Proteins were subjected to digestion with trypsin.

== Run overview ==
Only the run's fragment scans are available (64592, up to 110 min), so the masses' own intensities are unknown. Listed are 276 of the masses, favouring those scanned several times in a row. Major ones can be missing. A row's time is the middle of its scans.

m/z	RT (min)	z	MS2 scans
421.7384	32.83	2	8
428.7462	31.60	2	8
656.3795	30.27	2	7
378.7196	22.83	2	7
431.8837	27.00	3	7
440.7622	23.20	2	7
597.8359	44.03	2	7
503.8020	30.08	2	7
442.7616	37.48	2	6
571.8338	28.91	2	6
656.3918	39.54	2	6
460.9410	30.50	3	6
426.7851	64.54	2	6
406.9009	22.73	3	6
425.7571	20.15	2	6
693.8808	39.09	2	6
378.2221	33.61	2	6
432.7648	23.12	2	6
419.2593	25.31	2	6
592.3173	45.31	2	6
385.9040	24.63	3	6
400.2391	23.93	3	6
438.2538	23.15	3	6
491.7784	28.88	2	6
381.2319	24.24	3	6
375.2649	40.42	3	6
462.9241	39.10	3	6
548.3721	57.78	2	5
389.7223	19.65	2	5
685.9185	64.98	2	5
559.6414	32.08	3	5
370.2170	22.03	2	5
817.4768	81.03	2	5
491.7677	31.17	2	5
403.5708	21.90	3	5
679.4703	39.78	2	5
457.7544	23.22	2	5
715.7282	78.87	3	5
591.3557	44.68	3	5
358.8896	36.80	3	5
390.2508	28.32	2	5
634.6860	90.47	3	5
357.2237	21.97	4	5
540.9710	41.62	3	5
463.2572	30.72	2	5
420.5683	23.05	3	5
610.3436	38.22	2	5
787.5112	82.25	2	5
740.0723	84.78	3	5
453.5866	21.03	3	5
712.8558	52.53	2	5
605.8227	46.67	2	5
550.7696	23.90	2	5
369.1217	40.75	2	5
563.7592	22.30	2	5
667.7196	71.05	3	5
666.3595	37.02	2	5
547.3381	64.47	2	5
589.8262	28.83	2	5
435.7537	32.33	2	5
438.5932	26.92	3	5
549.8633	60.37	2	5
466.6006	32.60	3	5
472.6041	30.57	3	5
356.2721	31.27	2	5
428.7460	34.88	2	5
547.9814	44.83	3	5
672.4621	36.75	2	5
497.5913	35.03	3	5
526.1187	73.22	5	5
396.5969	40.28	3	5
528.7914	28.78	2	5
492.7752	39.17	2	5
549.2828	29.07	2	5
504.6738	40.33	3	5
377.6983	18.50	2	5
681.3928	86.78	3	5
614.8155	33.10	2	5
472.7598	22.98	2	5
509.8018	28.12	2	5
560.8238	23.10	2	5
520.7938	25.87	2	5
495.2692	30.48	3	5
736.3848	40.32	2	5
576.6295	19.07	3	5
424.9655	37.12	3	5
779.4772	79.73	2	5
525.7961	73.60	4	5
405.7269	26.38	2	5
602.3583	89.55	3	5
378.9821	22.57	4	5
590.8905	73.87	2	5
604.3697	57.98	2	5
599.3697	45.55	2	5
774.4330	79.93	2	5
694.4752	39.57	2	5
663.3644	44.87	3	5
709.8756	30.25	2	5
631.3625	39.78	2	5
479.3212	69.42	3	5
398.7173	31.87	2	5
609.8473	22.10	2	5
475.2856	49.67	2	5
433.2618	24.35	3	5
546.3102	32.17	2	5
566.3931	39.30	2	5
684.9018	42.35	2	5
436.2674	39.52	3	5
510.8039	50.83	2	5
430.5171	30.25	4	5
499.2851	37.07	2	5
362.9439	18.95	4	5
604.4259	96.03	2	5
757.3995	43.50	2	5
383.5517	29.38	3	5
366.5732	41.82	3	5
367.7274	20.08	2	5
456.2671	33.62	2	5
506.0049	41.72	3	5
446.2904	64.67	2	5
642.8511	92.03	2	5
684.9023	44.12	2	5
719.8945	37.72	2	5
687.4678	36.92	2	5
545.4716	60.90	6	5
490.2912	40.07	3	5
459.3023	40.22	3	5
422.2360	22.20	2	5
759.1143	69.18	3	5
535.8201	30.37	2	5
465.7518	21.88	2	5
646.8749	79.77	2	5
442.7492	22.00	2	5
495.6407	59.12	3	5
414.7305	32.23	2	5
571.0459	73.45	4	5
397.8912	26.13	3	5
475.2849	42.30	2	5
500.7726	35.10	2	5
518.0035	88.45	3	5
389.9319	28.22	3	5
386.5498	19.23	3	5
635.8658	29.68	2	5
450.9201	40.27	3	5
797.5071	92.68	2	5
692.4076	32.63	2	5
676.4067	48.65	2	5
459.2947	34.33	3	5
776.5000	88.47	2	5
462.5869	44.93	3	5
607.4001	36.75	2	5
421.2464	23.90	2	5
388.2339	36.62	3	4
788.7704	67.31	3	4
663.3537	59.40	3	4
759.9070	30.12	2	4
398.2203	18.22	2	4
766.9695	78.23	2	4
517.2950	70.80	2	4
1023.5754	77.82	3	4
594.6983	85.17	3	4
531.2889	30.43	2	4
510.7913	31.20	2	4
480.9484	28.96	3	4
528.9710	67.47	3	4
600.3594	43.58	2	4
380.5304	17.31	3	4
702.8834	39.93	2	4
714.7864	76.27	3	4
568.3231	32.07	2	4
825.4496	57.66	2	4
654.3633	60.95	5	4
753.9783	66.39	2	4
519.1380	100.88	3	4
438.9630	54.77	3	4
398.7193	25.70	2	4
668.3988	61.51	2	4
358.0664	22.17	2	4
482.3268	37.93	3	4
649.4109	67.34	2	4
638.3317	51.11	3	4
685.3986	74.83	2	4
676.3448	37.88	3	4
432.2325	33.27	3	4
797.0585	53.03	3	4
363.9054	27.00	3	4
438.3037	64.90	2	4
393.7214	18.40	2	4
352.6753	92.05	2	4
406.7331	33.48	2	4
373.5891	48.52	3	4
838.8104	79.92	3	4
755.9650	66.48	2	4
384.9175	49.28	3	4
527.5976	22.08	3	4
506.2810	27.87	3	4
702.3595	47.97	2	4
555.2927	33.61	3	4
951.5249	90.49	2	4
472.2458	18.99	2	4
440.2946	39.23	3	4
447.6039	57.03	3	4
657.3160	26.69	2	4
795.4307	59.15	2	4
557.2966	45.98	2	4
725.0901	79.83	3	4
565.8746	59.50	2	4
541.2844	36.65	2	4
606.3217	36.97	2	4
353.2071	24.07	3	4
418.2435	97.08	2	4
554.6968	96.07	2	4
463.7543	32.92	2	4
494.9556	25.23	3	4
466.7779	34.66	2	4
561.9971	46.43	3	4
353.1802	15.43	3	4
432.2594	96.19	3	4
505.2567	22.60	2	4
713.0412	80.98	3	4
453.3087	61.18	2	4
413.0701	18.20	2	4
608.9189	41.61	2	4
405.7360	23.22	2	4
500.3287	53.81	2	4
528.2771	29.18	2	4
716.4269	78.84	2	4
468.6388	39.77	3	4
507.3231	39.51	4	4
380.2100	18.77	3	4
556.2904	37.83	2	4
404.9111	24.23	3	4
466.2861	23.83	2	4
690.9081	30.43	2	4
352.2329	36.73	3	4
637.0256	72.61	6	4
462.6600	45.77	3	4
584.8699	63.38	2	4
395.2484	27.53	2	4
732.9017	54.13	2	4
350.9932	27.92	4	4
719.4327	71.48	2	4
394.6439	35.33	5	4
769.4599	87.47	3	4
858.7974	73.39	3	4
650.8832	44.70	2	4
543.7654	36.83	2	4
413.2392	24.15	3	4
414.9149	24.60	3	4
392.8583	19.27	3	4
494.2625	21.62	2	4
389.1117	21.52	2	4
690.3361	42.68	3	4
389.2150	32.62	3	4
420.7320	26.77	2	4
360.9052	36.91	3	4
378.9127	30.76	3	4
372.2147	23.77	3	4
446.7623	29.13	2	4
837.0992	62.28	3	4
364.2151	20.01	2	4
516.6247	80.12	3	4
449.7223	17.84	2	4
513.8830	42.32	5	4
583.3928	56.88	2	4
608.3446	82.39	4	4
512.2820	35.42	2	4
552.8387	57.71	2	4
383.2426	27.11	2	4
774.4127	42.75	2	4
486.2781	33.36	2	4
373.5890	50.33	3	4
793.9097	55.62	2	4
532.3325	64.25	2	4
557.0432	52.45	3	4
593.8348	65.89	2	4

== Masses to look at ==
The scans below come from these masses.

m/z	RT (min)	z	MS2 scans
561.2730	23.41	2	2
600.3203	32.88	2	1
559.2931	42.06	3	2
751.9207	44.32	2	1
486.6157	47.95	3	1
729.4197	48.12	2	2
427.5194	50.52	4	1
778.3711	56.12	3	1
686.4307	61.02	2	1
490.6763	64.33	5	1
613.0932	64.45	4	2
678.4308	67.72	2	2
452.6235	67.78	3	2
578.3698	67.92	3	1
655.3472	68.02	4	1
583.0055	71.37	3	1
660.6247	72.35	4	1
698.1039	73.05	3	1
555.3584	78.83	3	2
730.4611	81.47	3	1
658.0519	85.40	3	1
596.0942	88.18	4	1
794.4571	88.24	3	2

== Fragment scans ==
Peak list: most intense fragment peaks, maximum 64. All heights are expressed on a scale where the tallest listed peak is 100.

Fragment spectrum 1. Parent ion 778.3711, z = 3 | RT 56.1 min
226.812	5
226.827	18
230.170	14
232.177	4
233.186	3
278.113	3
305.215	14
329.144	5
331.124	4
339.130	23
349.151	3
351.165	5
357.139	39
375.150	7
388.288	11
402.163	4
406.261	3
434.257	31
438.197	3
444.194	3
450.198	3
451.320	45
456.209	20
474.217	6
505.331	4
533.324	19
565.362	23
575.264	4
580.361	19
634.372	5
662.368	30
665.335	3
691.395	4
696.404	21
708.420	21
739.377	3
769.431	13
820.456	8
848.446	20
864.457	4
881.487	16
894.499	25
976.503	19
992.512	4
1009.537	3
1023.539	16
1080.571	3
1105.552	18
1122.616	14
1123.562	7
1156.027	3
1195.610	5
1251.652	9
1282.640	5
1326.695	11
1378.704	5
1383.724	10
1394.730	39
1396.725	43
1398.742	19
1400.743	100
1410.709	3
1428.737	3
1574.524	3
What each peak is: no assignments
Putative peptide: not identified
Part of the spectrum fits: (tmtpro)-EVEWQEK(tmtpro) [z=2] - 451.320 (y1), 533.324 (b2), 580.361 (y2), 662.368 (b3), 708.420 (y3), 848.446 (b4), 894.499 (y4), 976.503 (b5), 1023.539 (y5), 1105.552 (b6), 1122.616 (y6)

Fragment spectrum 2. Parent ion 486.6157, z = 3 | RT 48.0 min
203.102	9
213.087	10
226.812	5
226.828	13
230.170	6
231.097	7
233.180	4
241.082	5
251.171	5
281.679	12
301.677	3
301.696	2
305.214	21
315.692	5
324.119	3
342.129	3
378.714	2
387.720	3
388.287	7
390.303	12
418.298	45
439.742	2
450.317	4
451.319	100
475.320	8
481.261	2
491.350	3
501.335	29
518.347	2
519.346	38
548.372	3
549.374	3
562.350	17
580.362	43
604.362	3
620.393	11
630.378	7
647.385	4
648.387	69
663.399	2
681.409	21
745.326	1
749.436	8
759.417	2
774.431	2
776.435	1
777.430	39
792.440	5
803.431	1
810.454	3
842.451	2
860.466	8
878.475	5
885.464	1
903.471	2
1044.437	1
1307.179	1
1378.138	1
What each peak is: 203.102 (TE-CO internal), 213.087 (TE-H2O internal), 231.097 (TE internal), 281.679 (y2-H2O^2), 305.214 (tag ion), 390.303 (a1), 418.298 (b1), 451.319 (y1), 491.350 (a2), 501.335 (b2-H2O), 519.346 (b2), 562.350 (y2-H2O), 580.362 (y2), 620.393 (a3), 630.378 (b3-H2O), 648.387 (b3), 663.399 (y3-H2O), 681.409 (y3), 749.436 (a4), 759.417 (b4-H2O), 777.430 (b4), 792.440 (y4-H2O), 810.454 (y4), 860.466 (b5-H2O), 878.475 (b5)
Putative peptide: (tmtpro)-LTEETEK(tmtpro) (95%)

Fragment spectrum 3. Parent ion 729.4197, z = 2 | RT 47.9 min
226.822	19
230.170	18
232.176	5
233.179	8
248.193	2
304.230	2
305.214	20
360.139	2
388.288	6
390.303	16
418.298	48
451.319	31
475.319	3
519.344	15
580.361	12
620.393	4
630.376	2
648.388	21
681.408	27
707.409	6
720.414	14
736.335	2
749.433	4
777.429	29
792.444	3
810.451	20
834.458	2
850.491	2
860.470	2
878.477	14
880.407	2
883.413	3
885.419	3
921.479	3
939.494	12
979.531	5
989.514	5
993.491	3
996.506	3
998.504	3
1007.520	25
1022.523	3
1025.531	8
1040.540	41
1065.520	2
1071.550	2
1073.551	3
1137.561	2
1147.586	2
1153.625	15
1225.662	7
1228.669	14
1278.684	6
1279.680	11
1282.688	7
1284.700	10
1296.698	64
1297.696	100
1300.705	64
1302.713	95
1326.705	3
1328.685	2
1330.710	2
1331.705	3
The same neutral mass as scan 2, in a different charge state and at about the same time. The peaks in common include that scan's b2, b3, b4, b5, y1, y2, y3 and y4.
What each peak is: 305.214 (tag ion), 360.139 (TEE internal), 390.303 (a1), 418.298 (b1), 451.319 (y1), 519.344 (b2), 580.361 (y2), 620.393 (a3), 630.376 (b3-H2O), 648.388 (b3), 681.408 (y3), 720.414 (prec-H2O^2), 749.433 (a4), 777.429 (b4), 792.444 (y4-H2O), 810.451 (y4), 860.470 (b5-H2O), 878.477 (b5), 921.479 (y5-H2O), 939.494 (y5), 979.531 (a6), 989.514 (b6-H2O), 1007.520 (b6), 1022.523 (y6-H2O), 1040.540 (y6)
Putative peptide: (tmtpro)-LTEETEK(tmtpro) (95%)

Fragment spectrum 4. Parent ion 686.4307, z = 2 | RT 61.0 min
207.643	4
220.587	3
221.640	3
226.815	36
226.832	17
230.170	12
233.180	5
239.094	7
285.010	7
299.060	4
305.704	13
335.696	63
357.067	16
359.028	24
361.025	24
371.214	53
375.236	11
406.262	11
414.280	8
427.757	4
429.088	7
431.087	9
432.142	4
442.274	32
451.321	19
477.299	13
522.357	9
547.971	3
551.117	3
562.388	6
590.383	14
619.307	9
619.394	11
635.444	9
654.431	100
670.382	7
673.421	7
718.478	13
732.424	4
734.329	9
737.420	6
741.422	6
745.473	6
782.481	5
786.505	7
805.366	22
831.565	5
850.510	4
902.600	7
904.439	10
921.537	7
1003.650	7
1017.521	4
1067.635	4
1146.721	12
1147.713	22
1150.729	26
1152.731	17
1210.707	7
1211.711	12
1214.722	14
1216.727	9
What each peak is: 406.262 (b1), 451.321 (y1), 477.299 (b2), 522.357 (y2), 562.388 (a3), 590.383 (b3), 635.444 (y3), 654.431 (prec-CH4SO^2), 673.421 (b4-CH4SO), 718.478 (y4-CH4SO), 737.420 (b4), 782.481 (y4), 786.505 (b5-CH4SO), 831.565 (y5-CH4SO), 850.510 (b5), 902.600 (y6-CH4SO), 921.537 (b6)
Putative peptide: (tmtpro)-TALM(ox)LAK(tmtpro) (90%)

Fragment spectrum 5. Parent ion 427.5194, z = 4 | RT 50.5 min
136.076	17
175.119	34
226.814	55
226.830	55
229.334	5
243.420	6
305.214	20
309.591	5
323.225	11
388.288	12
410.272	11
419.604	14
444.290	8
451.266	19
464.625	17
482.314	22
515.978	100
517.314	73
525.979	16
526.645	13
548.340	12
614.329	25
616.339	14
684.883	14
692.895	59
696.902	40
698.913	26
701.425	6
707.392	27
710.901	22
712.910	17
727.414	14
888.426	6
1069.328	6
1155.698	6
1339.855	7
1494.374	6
What each peak is: 136.076 (imm(Y)), 175.119 (y1), 305.214 (tag ion), 419.604 (b5^3), 451.266 (y3), 482.314 (b3-NH3^2), 614.329 (y4), 701.425 (b6-H2O^2), 727.414 (y5)
Putative peptide: (tmtpro)-RSK(tmtpro)LYYLR (95%)

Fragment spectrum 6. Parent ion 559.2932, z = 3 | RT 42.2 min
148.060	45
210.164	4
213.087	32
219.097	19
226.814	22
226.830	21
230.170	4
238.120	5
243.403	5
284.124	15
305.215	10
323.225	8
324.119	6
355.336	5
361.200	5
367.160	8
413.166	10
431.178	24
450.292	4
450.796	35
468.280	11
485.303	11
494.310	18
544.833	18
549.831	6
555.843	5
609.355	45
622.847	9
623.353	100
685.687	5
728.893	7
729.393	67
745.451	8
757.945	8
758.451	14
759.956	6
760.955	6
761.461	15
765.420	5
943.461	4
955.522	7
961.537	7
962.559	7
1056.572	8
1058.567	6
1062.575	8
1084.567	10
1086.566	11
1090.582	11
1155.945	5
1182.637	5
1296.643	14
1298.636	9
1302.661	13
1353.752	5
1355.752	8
What each peak is: 148.060 (y1), 213.087 (PD internal), 219.097 (y2), 284.124 (PDA internal), 305.215 (tag ion), 413.166 (y4-H2O), 431.178 (y4), 450.796 (b2^2), 468.280 (b1), 485.303 (b3-H2O^2), 494.310 (b3^2), 549.831 (b4-H2O^2), 623.353 (b5^2), 729.393 (b7^2)
Putative peptide: (tmtpro)-YK(tmtpro)SEEPDAE (99%)

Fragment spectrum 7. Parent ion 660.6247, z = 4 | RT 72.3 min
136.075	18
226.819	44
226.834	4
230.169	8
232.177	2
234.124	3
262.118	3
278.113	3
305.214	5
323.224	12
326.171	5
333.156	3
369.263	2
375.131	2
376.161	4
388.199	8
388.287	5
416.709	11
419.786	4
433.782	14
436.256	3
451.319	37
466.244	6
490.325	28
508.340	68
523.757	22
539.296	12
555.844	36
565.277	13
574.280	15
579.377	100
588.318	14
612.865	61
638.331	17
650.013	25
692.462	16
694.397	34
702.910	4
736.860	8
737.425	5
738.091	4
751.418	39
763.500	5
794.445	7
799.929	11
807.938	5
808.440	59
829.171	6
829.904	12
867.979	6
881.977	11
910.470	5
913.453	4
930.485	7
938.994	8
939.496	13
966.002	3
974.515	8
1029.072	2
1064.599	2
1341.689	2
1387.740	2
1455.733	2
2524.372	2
What each peak is: 136.075 (imm(Y)), 234.124 (NF-CO internal), 262.118 (NF internal), 278.113 (NY internal), 305.214 (tag ion), 333.156 (FNA internal), 369.263 (b1^2), 376.161 (NNF internal), 433.782 (b2^2), 451.319 (y1), 490.325 (b3^2), 508.340 (y2), 555.844 (b4^2), 579.377 (y3), 612.865 (b5^2), 692.462 (y4), 694.397 (b6^2), 751.418 (b7^2), 763.500 (y5), 799.929 (b8-NH3^2), 808.440 (b8^2), 881.977 (b9^2), 930.485 (b10-NH3^2), 938.994 (b10^2), 939.496 (b10^2 13C), 966.002 (b11-NH3^2), 974.515 (b11^2)
Putative peptide: (tmtpro)-K(tmtpro)ELMNYNNFNAIAGK(tmtpro) (99%)

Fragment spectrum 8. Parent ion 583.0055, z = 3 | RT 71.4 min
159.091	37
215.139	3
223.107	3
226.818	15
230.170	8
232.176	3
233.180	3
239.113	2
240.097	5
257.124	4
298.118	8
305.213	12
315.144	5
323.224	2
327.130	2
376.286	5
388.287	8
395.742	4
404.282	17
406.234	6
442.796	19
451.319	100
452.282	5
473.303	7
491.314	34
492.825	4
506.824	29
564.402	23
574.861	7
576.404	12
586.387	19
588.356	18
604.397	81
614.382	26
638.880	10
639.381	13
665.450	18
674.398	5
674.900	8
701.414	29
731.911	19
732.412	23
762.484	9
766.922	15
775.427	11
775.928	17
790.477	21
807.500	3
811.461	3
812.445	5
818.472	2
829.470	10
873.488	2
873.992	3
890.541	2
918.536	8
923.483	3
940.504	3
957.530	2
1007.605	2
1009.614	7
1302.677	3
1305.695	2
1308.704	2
What each peak is: 159.091 (imm(W)), 257.124 (QQ internal), 305.213 (tag ion), 315.144 (WQ internal), 376.286 (a1), 404.282 (b1), 406.234 (y4-H2O^2), 451.319 (y1), 473.303 (b2-H2O), 491.314 (b2), 576.404 (a3), 586.387 (b3-H2O), 604.397 (b3), 614.382 (y2), 701.414 (y3), 762.484 (a4), 790.477 (b4), 811.461 (y4-H2O), 812.445 (y4-NH3), 829.470 (y4), 890.541 (a5), 918.536 (b5), 940.504 (y5-NH3), 957.530 (y5)
Putative peptide: (tmtpro)-VSLWQQSYK(tmtpro) (99%)

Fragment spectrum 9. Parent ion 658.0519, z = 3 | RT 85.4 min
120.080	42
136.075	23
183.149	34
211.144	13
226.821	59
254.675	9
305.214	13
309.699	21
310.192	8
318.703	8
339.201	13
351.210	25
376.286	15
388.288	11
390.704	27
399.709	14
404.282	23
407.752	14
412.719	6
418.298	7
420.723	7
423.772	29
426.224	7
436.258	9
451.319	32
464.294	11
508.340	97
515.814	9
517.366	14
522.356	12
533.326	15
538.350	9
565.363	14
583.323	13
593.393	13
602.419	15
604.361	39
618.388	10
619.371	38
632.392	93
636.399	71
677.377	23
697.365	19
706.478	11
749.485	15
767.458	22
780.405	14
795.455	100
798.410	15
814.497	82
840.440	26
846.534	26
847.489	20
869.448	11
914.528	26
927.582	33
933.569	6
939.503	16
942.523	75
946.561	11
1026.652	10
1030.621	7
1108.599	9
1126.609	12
What each peak is: 120.080 (imm(F)), 136.075 (imm(Y)), 183.149 (PI-CO internal), 211.144 (PI internal), 254.675 (y2^2), 305.214 (tag ion), 310.192 (y3-NH3^2), 318.703 (y3^2), 339.201 (PIQ internal), 376.286 (a1), 404.282 (b1), 423.772 (y5^2), 451.319 (y1), 508.340 (y2), 515.814 (y7^2), 517.366 (b2), 618.388 (y3-H2O), 619.371 (y3-NH3), 632.392 (b3), 636.399 (y3), 749.485 (y4), 767.458 (a4), 795.455 (b4), 846.534 (y5), 914.528 (a5), 933.569 (y6), 942.523 (b5), 1030.621 (y7), 1108.599 (b7-H2O), 1126.609 (b7)
Putative peptide: (tmtpro)-VLDYFPSPIQGK(tmtpro) (99%)

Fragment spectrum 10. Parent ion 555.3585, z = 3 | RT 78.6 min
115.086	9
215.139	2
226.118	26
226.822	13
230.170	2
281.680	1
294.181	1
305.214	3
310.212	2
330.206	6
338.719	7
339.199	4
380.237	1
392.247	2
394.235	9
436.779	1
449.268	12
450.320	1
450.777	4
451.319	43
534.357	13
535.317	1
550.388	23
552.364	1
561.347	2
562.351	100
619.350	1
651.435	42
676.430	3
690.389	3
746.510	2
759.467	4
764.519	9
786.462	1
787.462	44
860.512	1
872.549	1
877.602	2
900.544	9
What each peak is: 215.139 (IT internal), 226.118 (PQ internal), 305.214 (tag ion), 339.199 (LPQ internal), 392.247 (b1), 449.268 (b2), 451.319 (y1), 534.357 (a3), 550.388 (y2), 562.351 (b3), 651.435 (y3), 746.510 (y4-H2O), 759.467 (a5), 764.519 (y4), 787.462 (b5), 872.549 (a6), 877.602 (y5), 900.544 (b6)
Putative peptide: (tmtpro)-SGLPQLITVK(tmtpro) (99%)

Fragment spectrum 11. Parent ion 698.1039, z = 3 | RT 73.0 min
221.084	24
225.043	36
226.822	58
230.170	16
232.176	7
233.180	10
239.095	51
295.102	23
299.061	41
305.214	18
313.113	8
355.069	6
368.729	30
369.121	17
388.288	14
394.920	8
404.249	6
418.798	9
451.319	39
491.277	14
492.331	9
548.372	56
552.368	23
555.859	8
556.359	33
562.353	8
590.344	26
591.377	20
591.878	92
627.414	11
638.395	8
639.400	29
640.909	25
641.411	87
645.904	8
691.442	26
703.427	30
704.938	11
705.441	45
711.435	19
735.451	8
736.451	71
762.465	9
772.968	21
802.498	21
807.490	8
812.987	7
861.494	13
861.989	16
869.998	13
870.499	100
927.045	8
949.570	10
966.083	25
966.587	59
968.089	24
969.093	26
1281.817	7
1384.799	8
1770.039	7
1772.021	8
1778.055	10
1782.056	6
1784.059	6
What each peak is: 305.214 (tag ion), 451.319 (y1), 491.277 (b2), 548.372 (y2), 562.353 (a3), 590.344 (b3), 645.904 (y5^2), 691.442 (b7^2), 703.427 (b4), 711.435 (y3), 772.968 (b8^2), 802.498 (b5), 812.987 (b9-NH3^2), 949.570 (b6)
Putative peptide: (tmtpro)-GEVIVFK(tmtpro)YPK(tmtpro) (99%)
Probable second peptide in the scan: (tmtpro)-K(tmtpro)VFQAVQNTDLMAPSTK(tmtpro) [z=4] - 552.368 (y2), 639.400 (y3), 736.451 (y4), 807.490 (y5), 1281.817 (b6)

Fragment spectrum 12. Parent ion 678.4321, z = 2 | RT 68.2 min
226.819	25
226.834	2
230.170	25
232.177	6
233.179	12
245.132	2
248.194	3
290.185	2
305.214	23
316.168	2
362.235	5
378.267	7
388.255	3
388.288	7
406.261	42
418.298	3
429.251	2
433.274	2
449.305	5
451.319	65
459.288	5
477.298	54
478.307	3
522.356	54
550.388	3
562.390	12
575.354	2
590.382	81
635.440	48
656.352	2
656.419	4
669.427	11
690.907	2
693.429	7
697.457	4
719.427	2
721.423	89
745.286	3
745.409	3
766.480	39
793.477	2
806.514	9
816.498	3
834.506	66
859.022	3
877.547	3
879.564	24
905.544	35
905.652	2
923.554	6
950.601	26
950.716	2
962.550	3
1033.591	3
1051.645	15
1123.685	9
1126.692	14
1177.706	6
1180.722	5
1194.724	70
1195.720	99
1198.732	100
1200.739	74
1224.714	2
Relative to scan 4, this peptide measures about 16.00 Da lighter. The peaks in common include that scan's b1, b2, b3, y1, y2 and y3. Shifted by that mass: that scan's b4 to 721.423, b5 to 834.506, b6 to 905.544, y4 to 766.480.
What each peak is: 245.132 (LM internal), 305.214 (tag ion), 316.168 (ALM internal), 378.267 (a1), 406.261 (b1), 429.251 (ALML internal), 449.305 (a2), 451.319 (y1), 459.288 (b2-H2O), 477.298 (b2), 522.356 (y2), 562.390 (a3), 590.382 (b3), 635.440 (y3), 669.427 (prec-H2O^2), 693.429 (a4), 721.423 (b4), 766.480 (y4), 806.514 (a5), 816.498 (b5-H2O), 834.506 (b5), 877.547 (a6), 879.564 (y5), 905.544 (b6), 950.601 (y6)
Putative peptide: (tmtpro)-TALMLAK(tmtpro) (99%)

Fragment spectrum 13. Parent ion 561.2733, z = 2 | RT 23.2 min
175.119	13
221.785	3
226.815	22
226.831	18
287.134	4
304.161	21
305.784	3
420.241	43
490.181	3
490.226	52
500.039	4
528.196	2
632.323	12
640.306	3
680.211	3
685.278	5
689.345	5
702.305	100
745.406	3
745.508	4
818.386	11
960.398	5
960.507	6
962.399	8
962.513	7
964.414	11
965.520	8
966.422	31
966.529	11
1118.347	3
What each peak is: 175.119 (y1), 287.134 (y2-NH3), 304.161 (y2), 420.241 (b1), 490.226 (y4), 528.196 (PDGEE internal), 632.323 (b3), 685.278 (y6-NH3), 689.345 (b4), 702.305 (y6), 818.386 (b5)
Putative peptide: (tmtpro)-DPDGEER (95%)

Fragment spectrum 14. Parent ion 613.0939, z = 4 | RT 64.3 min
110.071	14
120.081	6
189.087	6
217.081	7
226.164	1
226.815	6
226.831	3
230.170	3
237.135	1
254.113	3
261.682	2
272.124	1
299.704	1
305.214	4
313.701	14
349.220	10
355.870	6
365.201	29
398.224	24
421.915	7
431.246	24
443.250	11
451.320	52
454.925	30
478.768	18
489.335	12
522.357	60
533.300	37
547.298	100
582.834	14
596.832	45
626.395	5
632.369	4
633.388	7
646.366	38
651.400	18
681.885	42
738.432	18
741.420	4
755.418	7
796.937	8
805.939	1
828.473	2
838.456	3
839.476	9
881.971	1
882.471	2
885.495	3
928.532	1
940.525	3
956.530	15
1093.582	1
What each peak is: 110.071 (imm(H)), 120.081 (imm(F)), 189.087 (TS internal), 217.081 (SE internal), 226.164 (y1^2), 237.135 (HV internal), 261.682 (y2^2), 305.214 (tag ion), 313.701 (b3^2), 349.220 (b4^2), 365.201 (b8^3), 398.224 (b9^3), 431.246 (b10^3), 443.250 (b6^2), 451.320 (y1), 454.925 (b11^3), 478.768 (b7^2), 489.335 (b2), 522.357 (y2), 547.298 (b8^2), 596.832 (b9^2), 626.395 (b3), 633.388 (y3-H2O), 646.366 (b10^2), 651.400 (y3), 681.885 (b11^2), 738.432 (y4), 755.418 (b12^2), 796.937 (b13-H2O^2), 805.939 (b13^2), 828.473 (b5), 839.476 (y5), 885.495 (b6), 928.532 (a7), 940.525 (y6), 956.530 (b7), 1093.582 (b8)
Putative peptide: (tmtpro)-LAHAMGAHVVAFTTSEAK(tmtpro) (99%)

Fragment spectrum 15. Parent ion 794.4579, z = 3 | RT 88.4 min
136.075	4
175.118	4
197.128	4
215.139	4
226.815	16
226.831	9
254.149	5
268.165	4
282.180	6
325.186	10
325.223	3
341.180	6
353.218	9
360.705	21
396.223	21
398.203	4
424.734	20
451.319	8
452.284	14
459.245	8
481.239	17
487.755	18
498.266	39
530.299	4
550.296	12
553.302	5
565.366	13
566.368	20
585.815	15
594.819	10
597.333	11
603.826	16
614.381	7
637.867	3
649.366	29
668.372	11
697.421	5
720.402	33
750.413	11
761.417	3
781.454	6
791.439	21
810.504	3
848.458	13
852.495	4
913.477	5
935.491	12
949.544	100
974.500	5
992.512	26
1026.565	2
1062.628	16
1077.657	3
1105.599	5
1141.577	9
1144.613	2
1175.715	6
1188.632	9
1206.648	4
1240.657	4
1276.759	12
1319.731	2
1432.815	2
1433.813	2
What each peak is: 175.118 (y1), 197.128 (VP internal), 215.139 (IT internal), 268.165 (AVP internal), 282.180 (LPA internal), 353.218 (PALA internal), 452.284 (PALAV internal), 481.239 (y4-NH3), 498.266 (y4), 550.296 (b2), 597.333 (y5), 649.366 (b3), 668.372 (y6), 720.402 (b4), 781.454 (y7), 791.439 (b5), 848.458 (b6), 852.495 (y8), 935.491 (b7), 949.544 (y9), 974.500 (b8-H2O), 992.512 (b8), 1062.628 (y10), 1105.599 (b9), 1175.715 (y11), 1188.632 (b10-H2O), 1206.648 (b10), 1276.759 (y12), 1319.731 (b11), 1432.815 (b12), 1433.813 (b12 13C)
Putative peptide: (tmtpro)-NMVAAGSGITLLPALAVPPER (99%)

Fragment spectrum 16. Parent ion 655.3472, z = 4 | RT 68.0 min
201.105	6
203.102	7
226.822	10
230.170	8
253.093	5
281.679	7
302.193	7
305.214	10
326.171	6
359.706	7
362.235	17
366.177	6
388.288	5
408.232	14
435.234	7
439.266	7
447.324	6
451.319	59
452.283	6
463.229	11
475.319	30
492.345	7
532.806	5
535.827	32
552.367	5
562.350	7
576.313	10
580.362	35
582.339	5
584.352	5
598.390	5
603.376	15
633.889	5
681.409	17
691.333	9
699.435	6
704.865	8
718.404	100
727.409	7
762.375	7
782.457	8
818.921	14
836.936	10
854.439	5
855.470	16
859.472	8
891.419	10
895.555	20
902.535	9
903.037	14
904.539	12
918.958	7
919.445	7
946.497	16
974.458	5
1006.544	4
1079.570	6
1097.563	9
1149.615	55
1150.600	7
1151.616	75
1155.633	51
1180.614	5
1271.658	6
What each peak is: 203.102 (TT internal), 253.093 (DH internal), 281.679 (y2-H2O^2), 305.214 (tag ion), 326.171 (PID internal), 362.235 (b1), 366.177 (IDH internal), 447.324 (a2), 451.319 (y1), 463.229 (PIDH internal), 475.319 (b2), 562.350 (y2-H2O), 576.313 (PIDHI internal), 580.362 (y2), 603.376 (b3), 681.409 (y3), 704.865 (b10^2), 718.404 (b4), 782.457 (y4), 818.921 (b12^2), 836.936 (y12^2), 854.439 (b13^2), 918.958 (b14^2), 946.497 (b6), 1097.563 (y7), 1271.658 (b9)
Putative peptide: (tmtpro)-GLQDPMPIDHIDAETTEK(tmtpro) (99%)
Probable second peptide in the scan: (tmtpro)-FFQQPALR [z=2] - 584.352 (y5), 727.409 (b3), 855.470 (b4), 859.472 (y7)

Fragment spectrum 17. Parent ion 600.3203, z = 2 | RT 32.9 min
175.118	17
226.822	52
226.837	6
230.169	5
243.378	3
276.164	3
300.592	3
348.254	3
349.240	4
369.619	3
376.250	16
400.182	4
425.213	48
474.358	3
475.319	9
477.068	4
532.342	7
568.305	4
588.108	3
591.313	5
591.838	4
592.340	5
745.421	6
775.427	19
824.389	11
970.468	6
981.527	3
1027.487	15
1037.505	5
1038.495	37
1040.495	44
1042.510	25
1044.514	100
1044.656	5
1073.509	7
What each peak is: 175.118 (y1), 348.254 (a1), 376.250 (b1), 400.182 (VGQD internal), 425.213 (y3), 475.319 (b2), 532.342 (b3), 591.313 (prec-H2O^2), 775.427 (b5), 824.389 (y7)
Putative peptide: (tmtpro)-AVGQDYSR (90%)

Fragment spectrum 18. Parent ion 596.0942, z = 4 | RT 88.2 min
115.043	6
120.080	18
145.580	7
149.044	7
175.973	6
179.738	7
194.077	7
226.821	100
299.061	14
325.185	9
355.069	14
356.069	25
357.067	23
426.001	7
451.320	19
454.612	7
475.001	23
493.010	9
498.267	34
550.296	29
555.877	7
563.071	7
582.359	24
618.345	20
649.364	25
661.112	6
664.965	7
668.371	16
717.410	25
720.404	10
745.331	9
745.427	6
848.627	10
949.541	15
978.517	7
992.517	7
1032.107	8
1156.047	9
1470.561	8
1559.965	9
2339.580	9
Same neutral mass as scan 15, at another charge and at about the same time. Recurring here: scan 15's b2, b3, b4, b8, y4, y6 and y9.
What each peak is: 498.267 (y4), 550.296 (b2), 649.364 (b3), 668.371 (y6), 720.404 (b4), 949.541 (y9), 992.517 (b8)
Putative peptide: (tmtpro)-NMVAAGSGITLLPALAVPPER (90%)

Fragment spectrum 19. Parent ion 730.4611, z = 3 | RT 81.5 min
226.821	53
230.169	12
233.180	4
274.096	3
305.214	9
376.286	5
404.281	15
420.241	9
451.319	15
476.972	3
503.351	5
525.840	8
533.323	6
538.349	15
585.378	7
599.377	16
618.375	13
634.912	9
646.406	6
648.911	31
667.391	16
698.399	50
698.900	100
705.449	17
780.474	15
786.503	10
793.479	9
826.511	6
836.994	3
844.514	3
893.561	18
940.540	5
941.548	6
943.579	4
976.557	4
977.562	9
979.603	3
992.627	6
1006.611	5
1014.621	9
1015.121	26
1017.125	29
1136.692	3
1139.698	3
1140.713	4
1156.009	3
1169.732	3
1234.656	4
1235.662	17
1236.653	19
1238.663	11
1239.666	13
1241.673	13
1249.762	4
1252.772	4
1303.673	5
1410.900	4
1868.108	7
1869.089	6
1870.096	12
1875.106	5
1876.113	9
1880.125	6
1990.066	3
What each peak is: 305.214 (tag ion), 376.286 (a1), 404.281 (b1), 451.319 (y1), 503.351 (b2), 525.840 (b4^2), 538.349 (y2), 599.377 (b5^2), 618.375 (b3), 648.911 (b6^2), 667.391 (y3), 705.449 (b7^2), 780.474 (y4), 786.503 (y8^2), 826.511 (b9^2), 893.561 (y5), 992.627 (y6), 1139.698 (y7)
Putative peptide: (tmtpro)-VVDK(tmtpro)FVIIESK(tmtpro) (99%)

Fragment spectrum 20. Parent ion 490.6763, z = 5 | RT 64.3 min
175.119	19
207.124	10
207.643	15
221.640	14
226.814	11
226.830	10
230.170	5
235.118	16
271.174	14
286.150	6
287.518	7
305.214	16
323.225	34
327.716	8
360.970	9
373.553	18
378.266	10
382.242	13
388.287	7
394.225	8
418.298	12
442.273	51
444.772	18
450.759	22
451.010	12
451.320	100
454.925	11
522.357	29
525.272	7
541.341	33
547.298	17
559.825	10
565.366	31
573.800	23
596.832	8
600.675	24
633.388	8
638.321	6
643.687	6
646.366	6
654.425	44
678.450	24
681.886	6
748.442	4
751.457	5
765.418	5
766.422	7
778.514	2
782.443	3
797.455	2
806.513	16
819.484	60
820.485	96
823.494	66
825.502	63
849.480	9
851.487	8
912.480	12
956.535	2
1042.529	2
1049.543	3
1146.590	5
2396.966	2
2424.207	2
The same neutral mass as scan 14, at another charge and at about the same time. The peaks in common include scan 14's b7, b8^2, b9^2, b10^2, b11^2, b11^3, y1 and y2.
What each peak is: 305.214 (tag ion), 418.298 (b1), 451.320 (y1), 454.925 (b11^3), 522.357 (y2), 547.298 (b8^2), 596.832 (b9^2), 633.388 (y3-H2O), 646.366 (b10^2), 681.886 (b11^2), 912.480 (y15^2), 956.535 (b7)
Putative peptide: (tmtpro)-LAHAMGAHVVAFTTSEAK(tmtpro) (99%)

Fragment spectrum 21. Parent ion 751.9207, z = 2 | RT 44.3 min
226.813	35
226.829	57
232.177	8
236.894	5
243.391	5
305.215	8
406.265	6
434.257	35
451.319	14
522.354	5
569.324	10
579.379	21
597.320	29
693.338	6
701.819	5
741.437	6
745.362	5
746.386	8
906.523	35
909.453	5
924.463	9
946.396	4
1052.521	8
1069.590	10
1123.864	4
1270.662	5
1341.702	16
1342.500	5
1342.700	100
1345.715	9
What each peak is: 305.215 (tag ion), 406.265 (a1), 434.257 (b1), 451.319 (y1), 522.354 (y2), 569.324 (a2), 579.379 (y3), 597.320 (b2), 906.523 (y6), 924.463 (b5), 1052.521 (b7), 1069.590 (y7)
Putative peptide: (tmtpro)-EYPTEGAK(tmtpro) (99%)

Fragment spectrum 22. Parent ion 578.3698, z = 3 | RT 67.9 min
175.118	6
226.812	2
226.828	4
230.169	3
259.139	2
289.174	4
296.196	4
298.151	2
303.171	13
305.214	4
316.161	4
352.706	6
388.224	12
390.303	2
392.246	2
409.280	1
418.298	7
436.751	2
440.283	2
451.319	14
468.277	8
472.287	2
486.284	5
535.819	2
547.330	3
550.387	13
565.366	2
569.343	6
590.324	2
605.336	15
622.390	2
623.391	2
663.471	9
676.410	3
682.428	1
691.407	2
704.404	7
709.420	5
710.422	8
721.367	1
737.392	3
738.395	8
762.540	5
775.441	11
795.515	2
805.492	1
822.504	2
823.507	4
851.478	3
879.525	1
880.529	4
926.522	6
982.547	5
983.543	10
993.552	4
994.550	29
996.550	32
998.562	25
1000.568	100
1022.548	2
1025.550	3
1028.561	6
What each peak is: 296.196 (PVV internal), 303.171 (b2^2), 305.214 (tag ion), 352.706 (b3^2), 388.224 (b4^2), 409.280 (PVVL internal), 436.751 (b5^2), 440.283 (a1), 451.319 (y1), 468.277 (b1), 486.284 (b6^2), 535.819 (b7^2), 550.387 (y2), 605.336 (b2), 663.471 (y3), 676.410 (a3), 704.404 (b3), 762.540 (y4), 775.441 (b4)
Putative peptide: (tmtpro)-YHVAPVVLVK(tmtpro) (99%)
Probable second peptide in the scan: (tmtpro)-LFGSIGTR [z=2] - 175.118 (y1), 565.366 (b2), 590.324 (y6), 622.390 (b3), 709.420 (b4), 737.392 (y7), 822.504 (b5), 879.525 (b6)

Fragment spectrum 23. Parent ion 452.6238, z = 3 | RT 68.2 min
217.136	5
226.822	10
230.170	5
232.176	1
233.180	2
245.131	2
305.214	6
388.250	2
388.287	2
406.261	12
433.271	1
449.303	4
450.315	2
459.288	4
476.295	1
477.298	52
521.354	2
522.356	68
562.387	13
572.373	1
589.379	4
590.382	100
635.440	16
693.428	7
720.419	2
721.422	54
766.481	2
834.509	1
The same neutral mass as scan 12, at another charge and at about the same time. Recurring here: that scan's b1, b2, b3, b4, b5, y2, y3 and y4.
What each peak is: 217.136 (LM-CO internal), 245.131 (LM internal), 305.214 (tag ion), 406.261 (b1), 449.303 (a2), 459.288 (b2-H2O), 477.298 (b2), 522.356 (y2), 562.387 (a3), 572.373 (b3-H2O), 590.382 (b3), 635.440 (y3), 693.428 (a4), 721.422 (b4), 766.481 (y4), 834.509 (b5)
Putative peptide: (tmtpro)-TALMLAK(tmtpro) (99%)

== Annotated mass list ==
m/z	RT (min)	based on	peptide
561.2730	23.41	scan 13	(tmtpro)-DPDGEER
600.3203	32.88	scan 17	(tmtpro)-AVGQDYSR
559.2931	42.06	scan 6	(tmtpro)-YK(tmtpro)SEEPDAE
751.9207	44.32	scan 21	(tmtpro)-EYPTEGAK(tmtpro)
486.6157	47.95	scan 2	(tmtpro)-LTEETEK(tmtpro)
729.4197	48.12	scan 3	(tmtpro)-LTEETEK(tmtpro)
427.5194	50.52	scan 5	(tmtpro)-RSK(tmtpro)LYYLR
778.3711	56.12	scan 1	no label
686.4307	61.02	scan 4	(tmtpro)-TALM(ox)LAK(tmtpro)
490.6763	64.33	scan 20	(tmtpro)-LAHAMGAHVVAFTTSEAK(tmtpro)
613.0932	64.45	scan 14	(tmtpro)-LAHAMGAHVVAFTTSEAK(tmtpro)
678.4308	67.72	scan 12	(tmtpro)-TALMLAK(tmtpro)
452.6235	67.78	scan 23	(tmtpro)-TALMLAK(tmtpro)
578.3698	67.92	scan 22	(tmtpro)-YHVAPVVLVK(tmtpro)
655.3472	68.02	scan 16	(tmtpro)-GLQDPMPIDHIDAETTEK(tmtpro)
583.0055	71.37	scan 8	(tmtpro)-VSLWQQSYK(tmtpro)
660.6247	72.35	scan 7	(tmtpro)-K(tmtpro)ELMNYNNFNAIAGK(tmtpro)
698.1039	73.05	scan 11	(tmtpro)-GEVIVFK(tmtpro)YPK(tmtpro)
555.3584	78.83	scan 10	(tmtpro)-SGLPQLITVK(tmtpro)
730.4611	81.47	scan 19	(tmtpro)-VVDK(tmtpro)FVIIESK(tmtpro)
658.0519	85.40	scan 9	(tmtpro)-VLDYFPSPIQGK(tmtpro)
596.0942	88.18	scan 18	(tmtpro)-NMVAAGSGITLLPALAVPPER
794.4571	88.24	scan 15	(tmtpro)-NMVAAGSGITLLPALAVPPER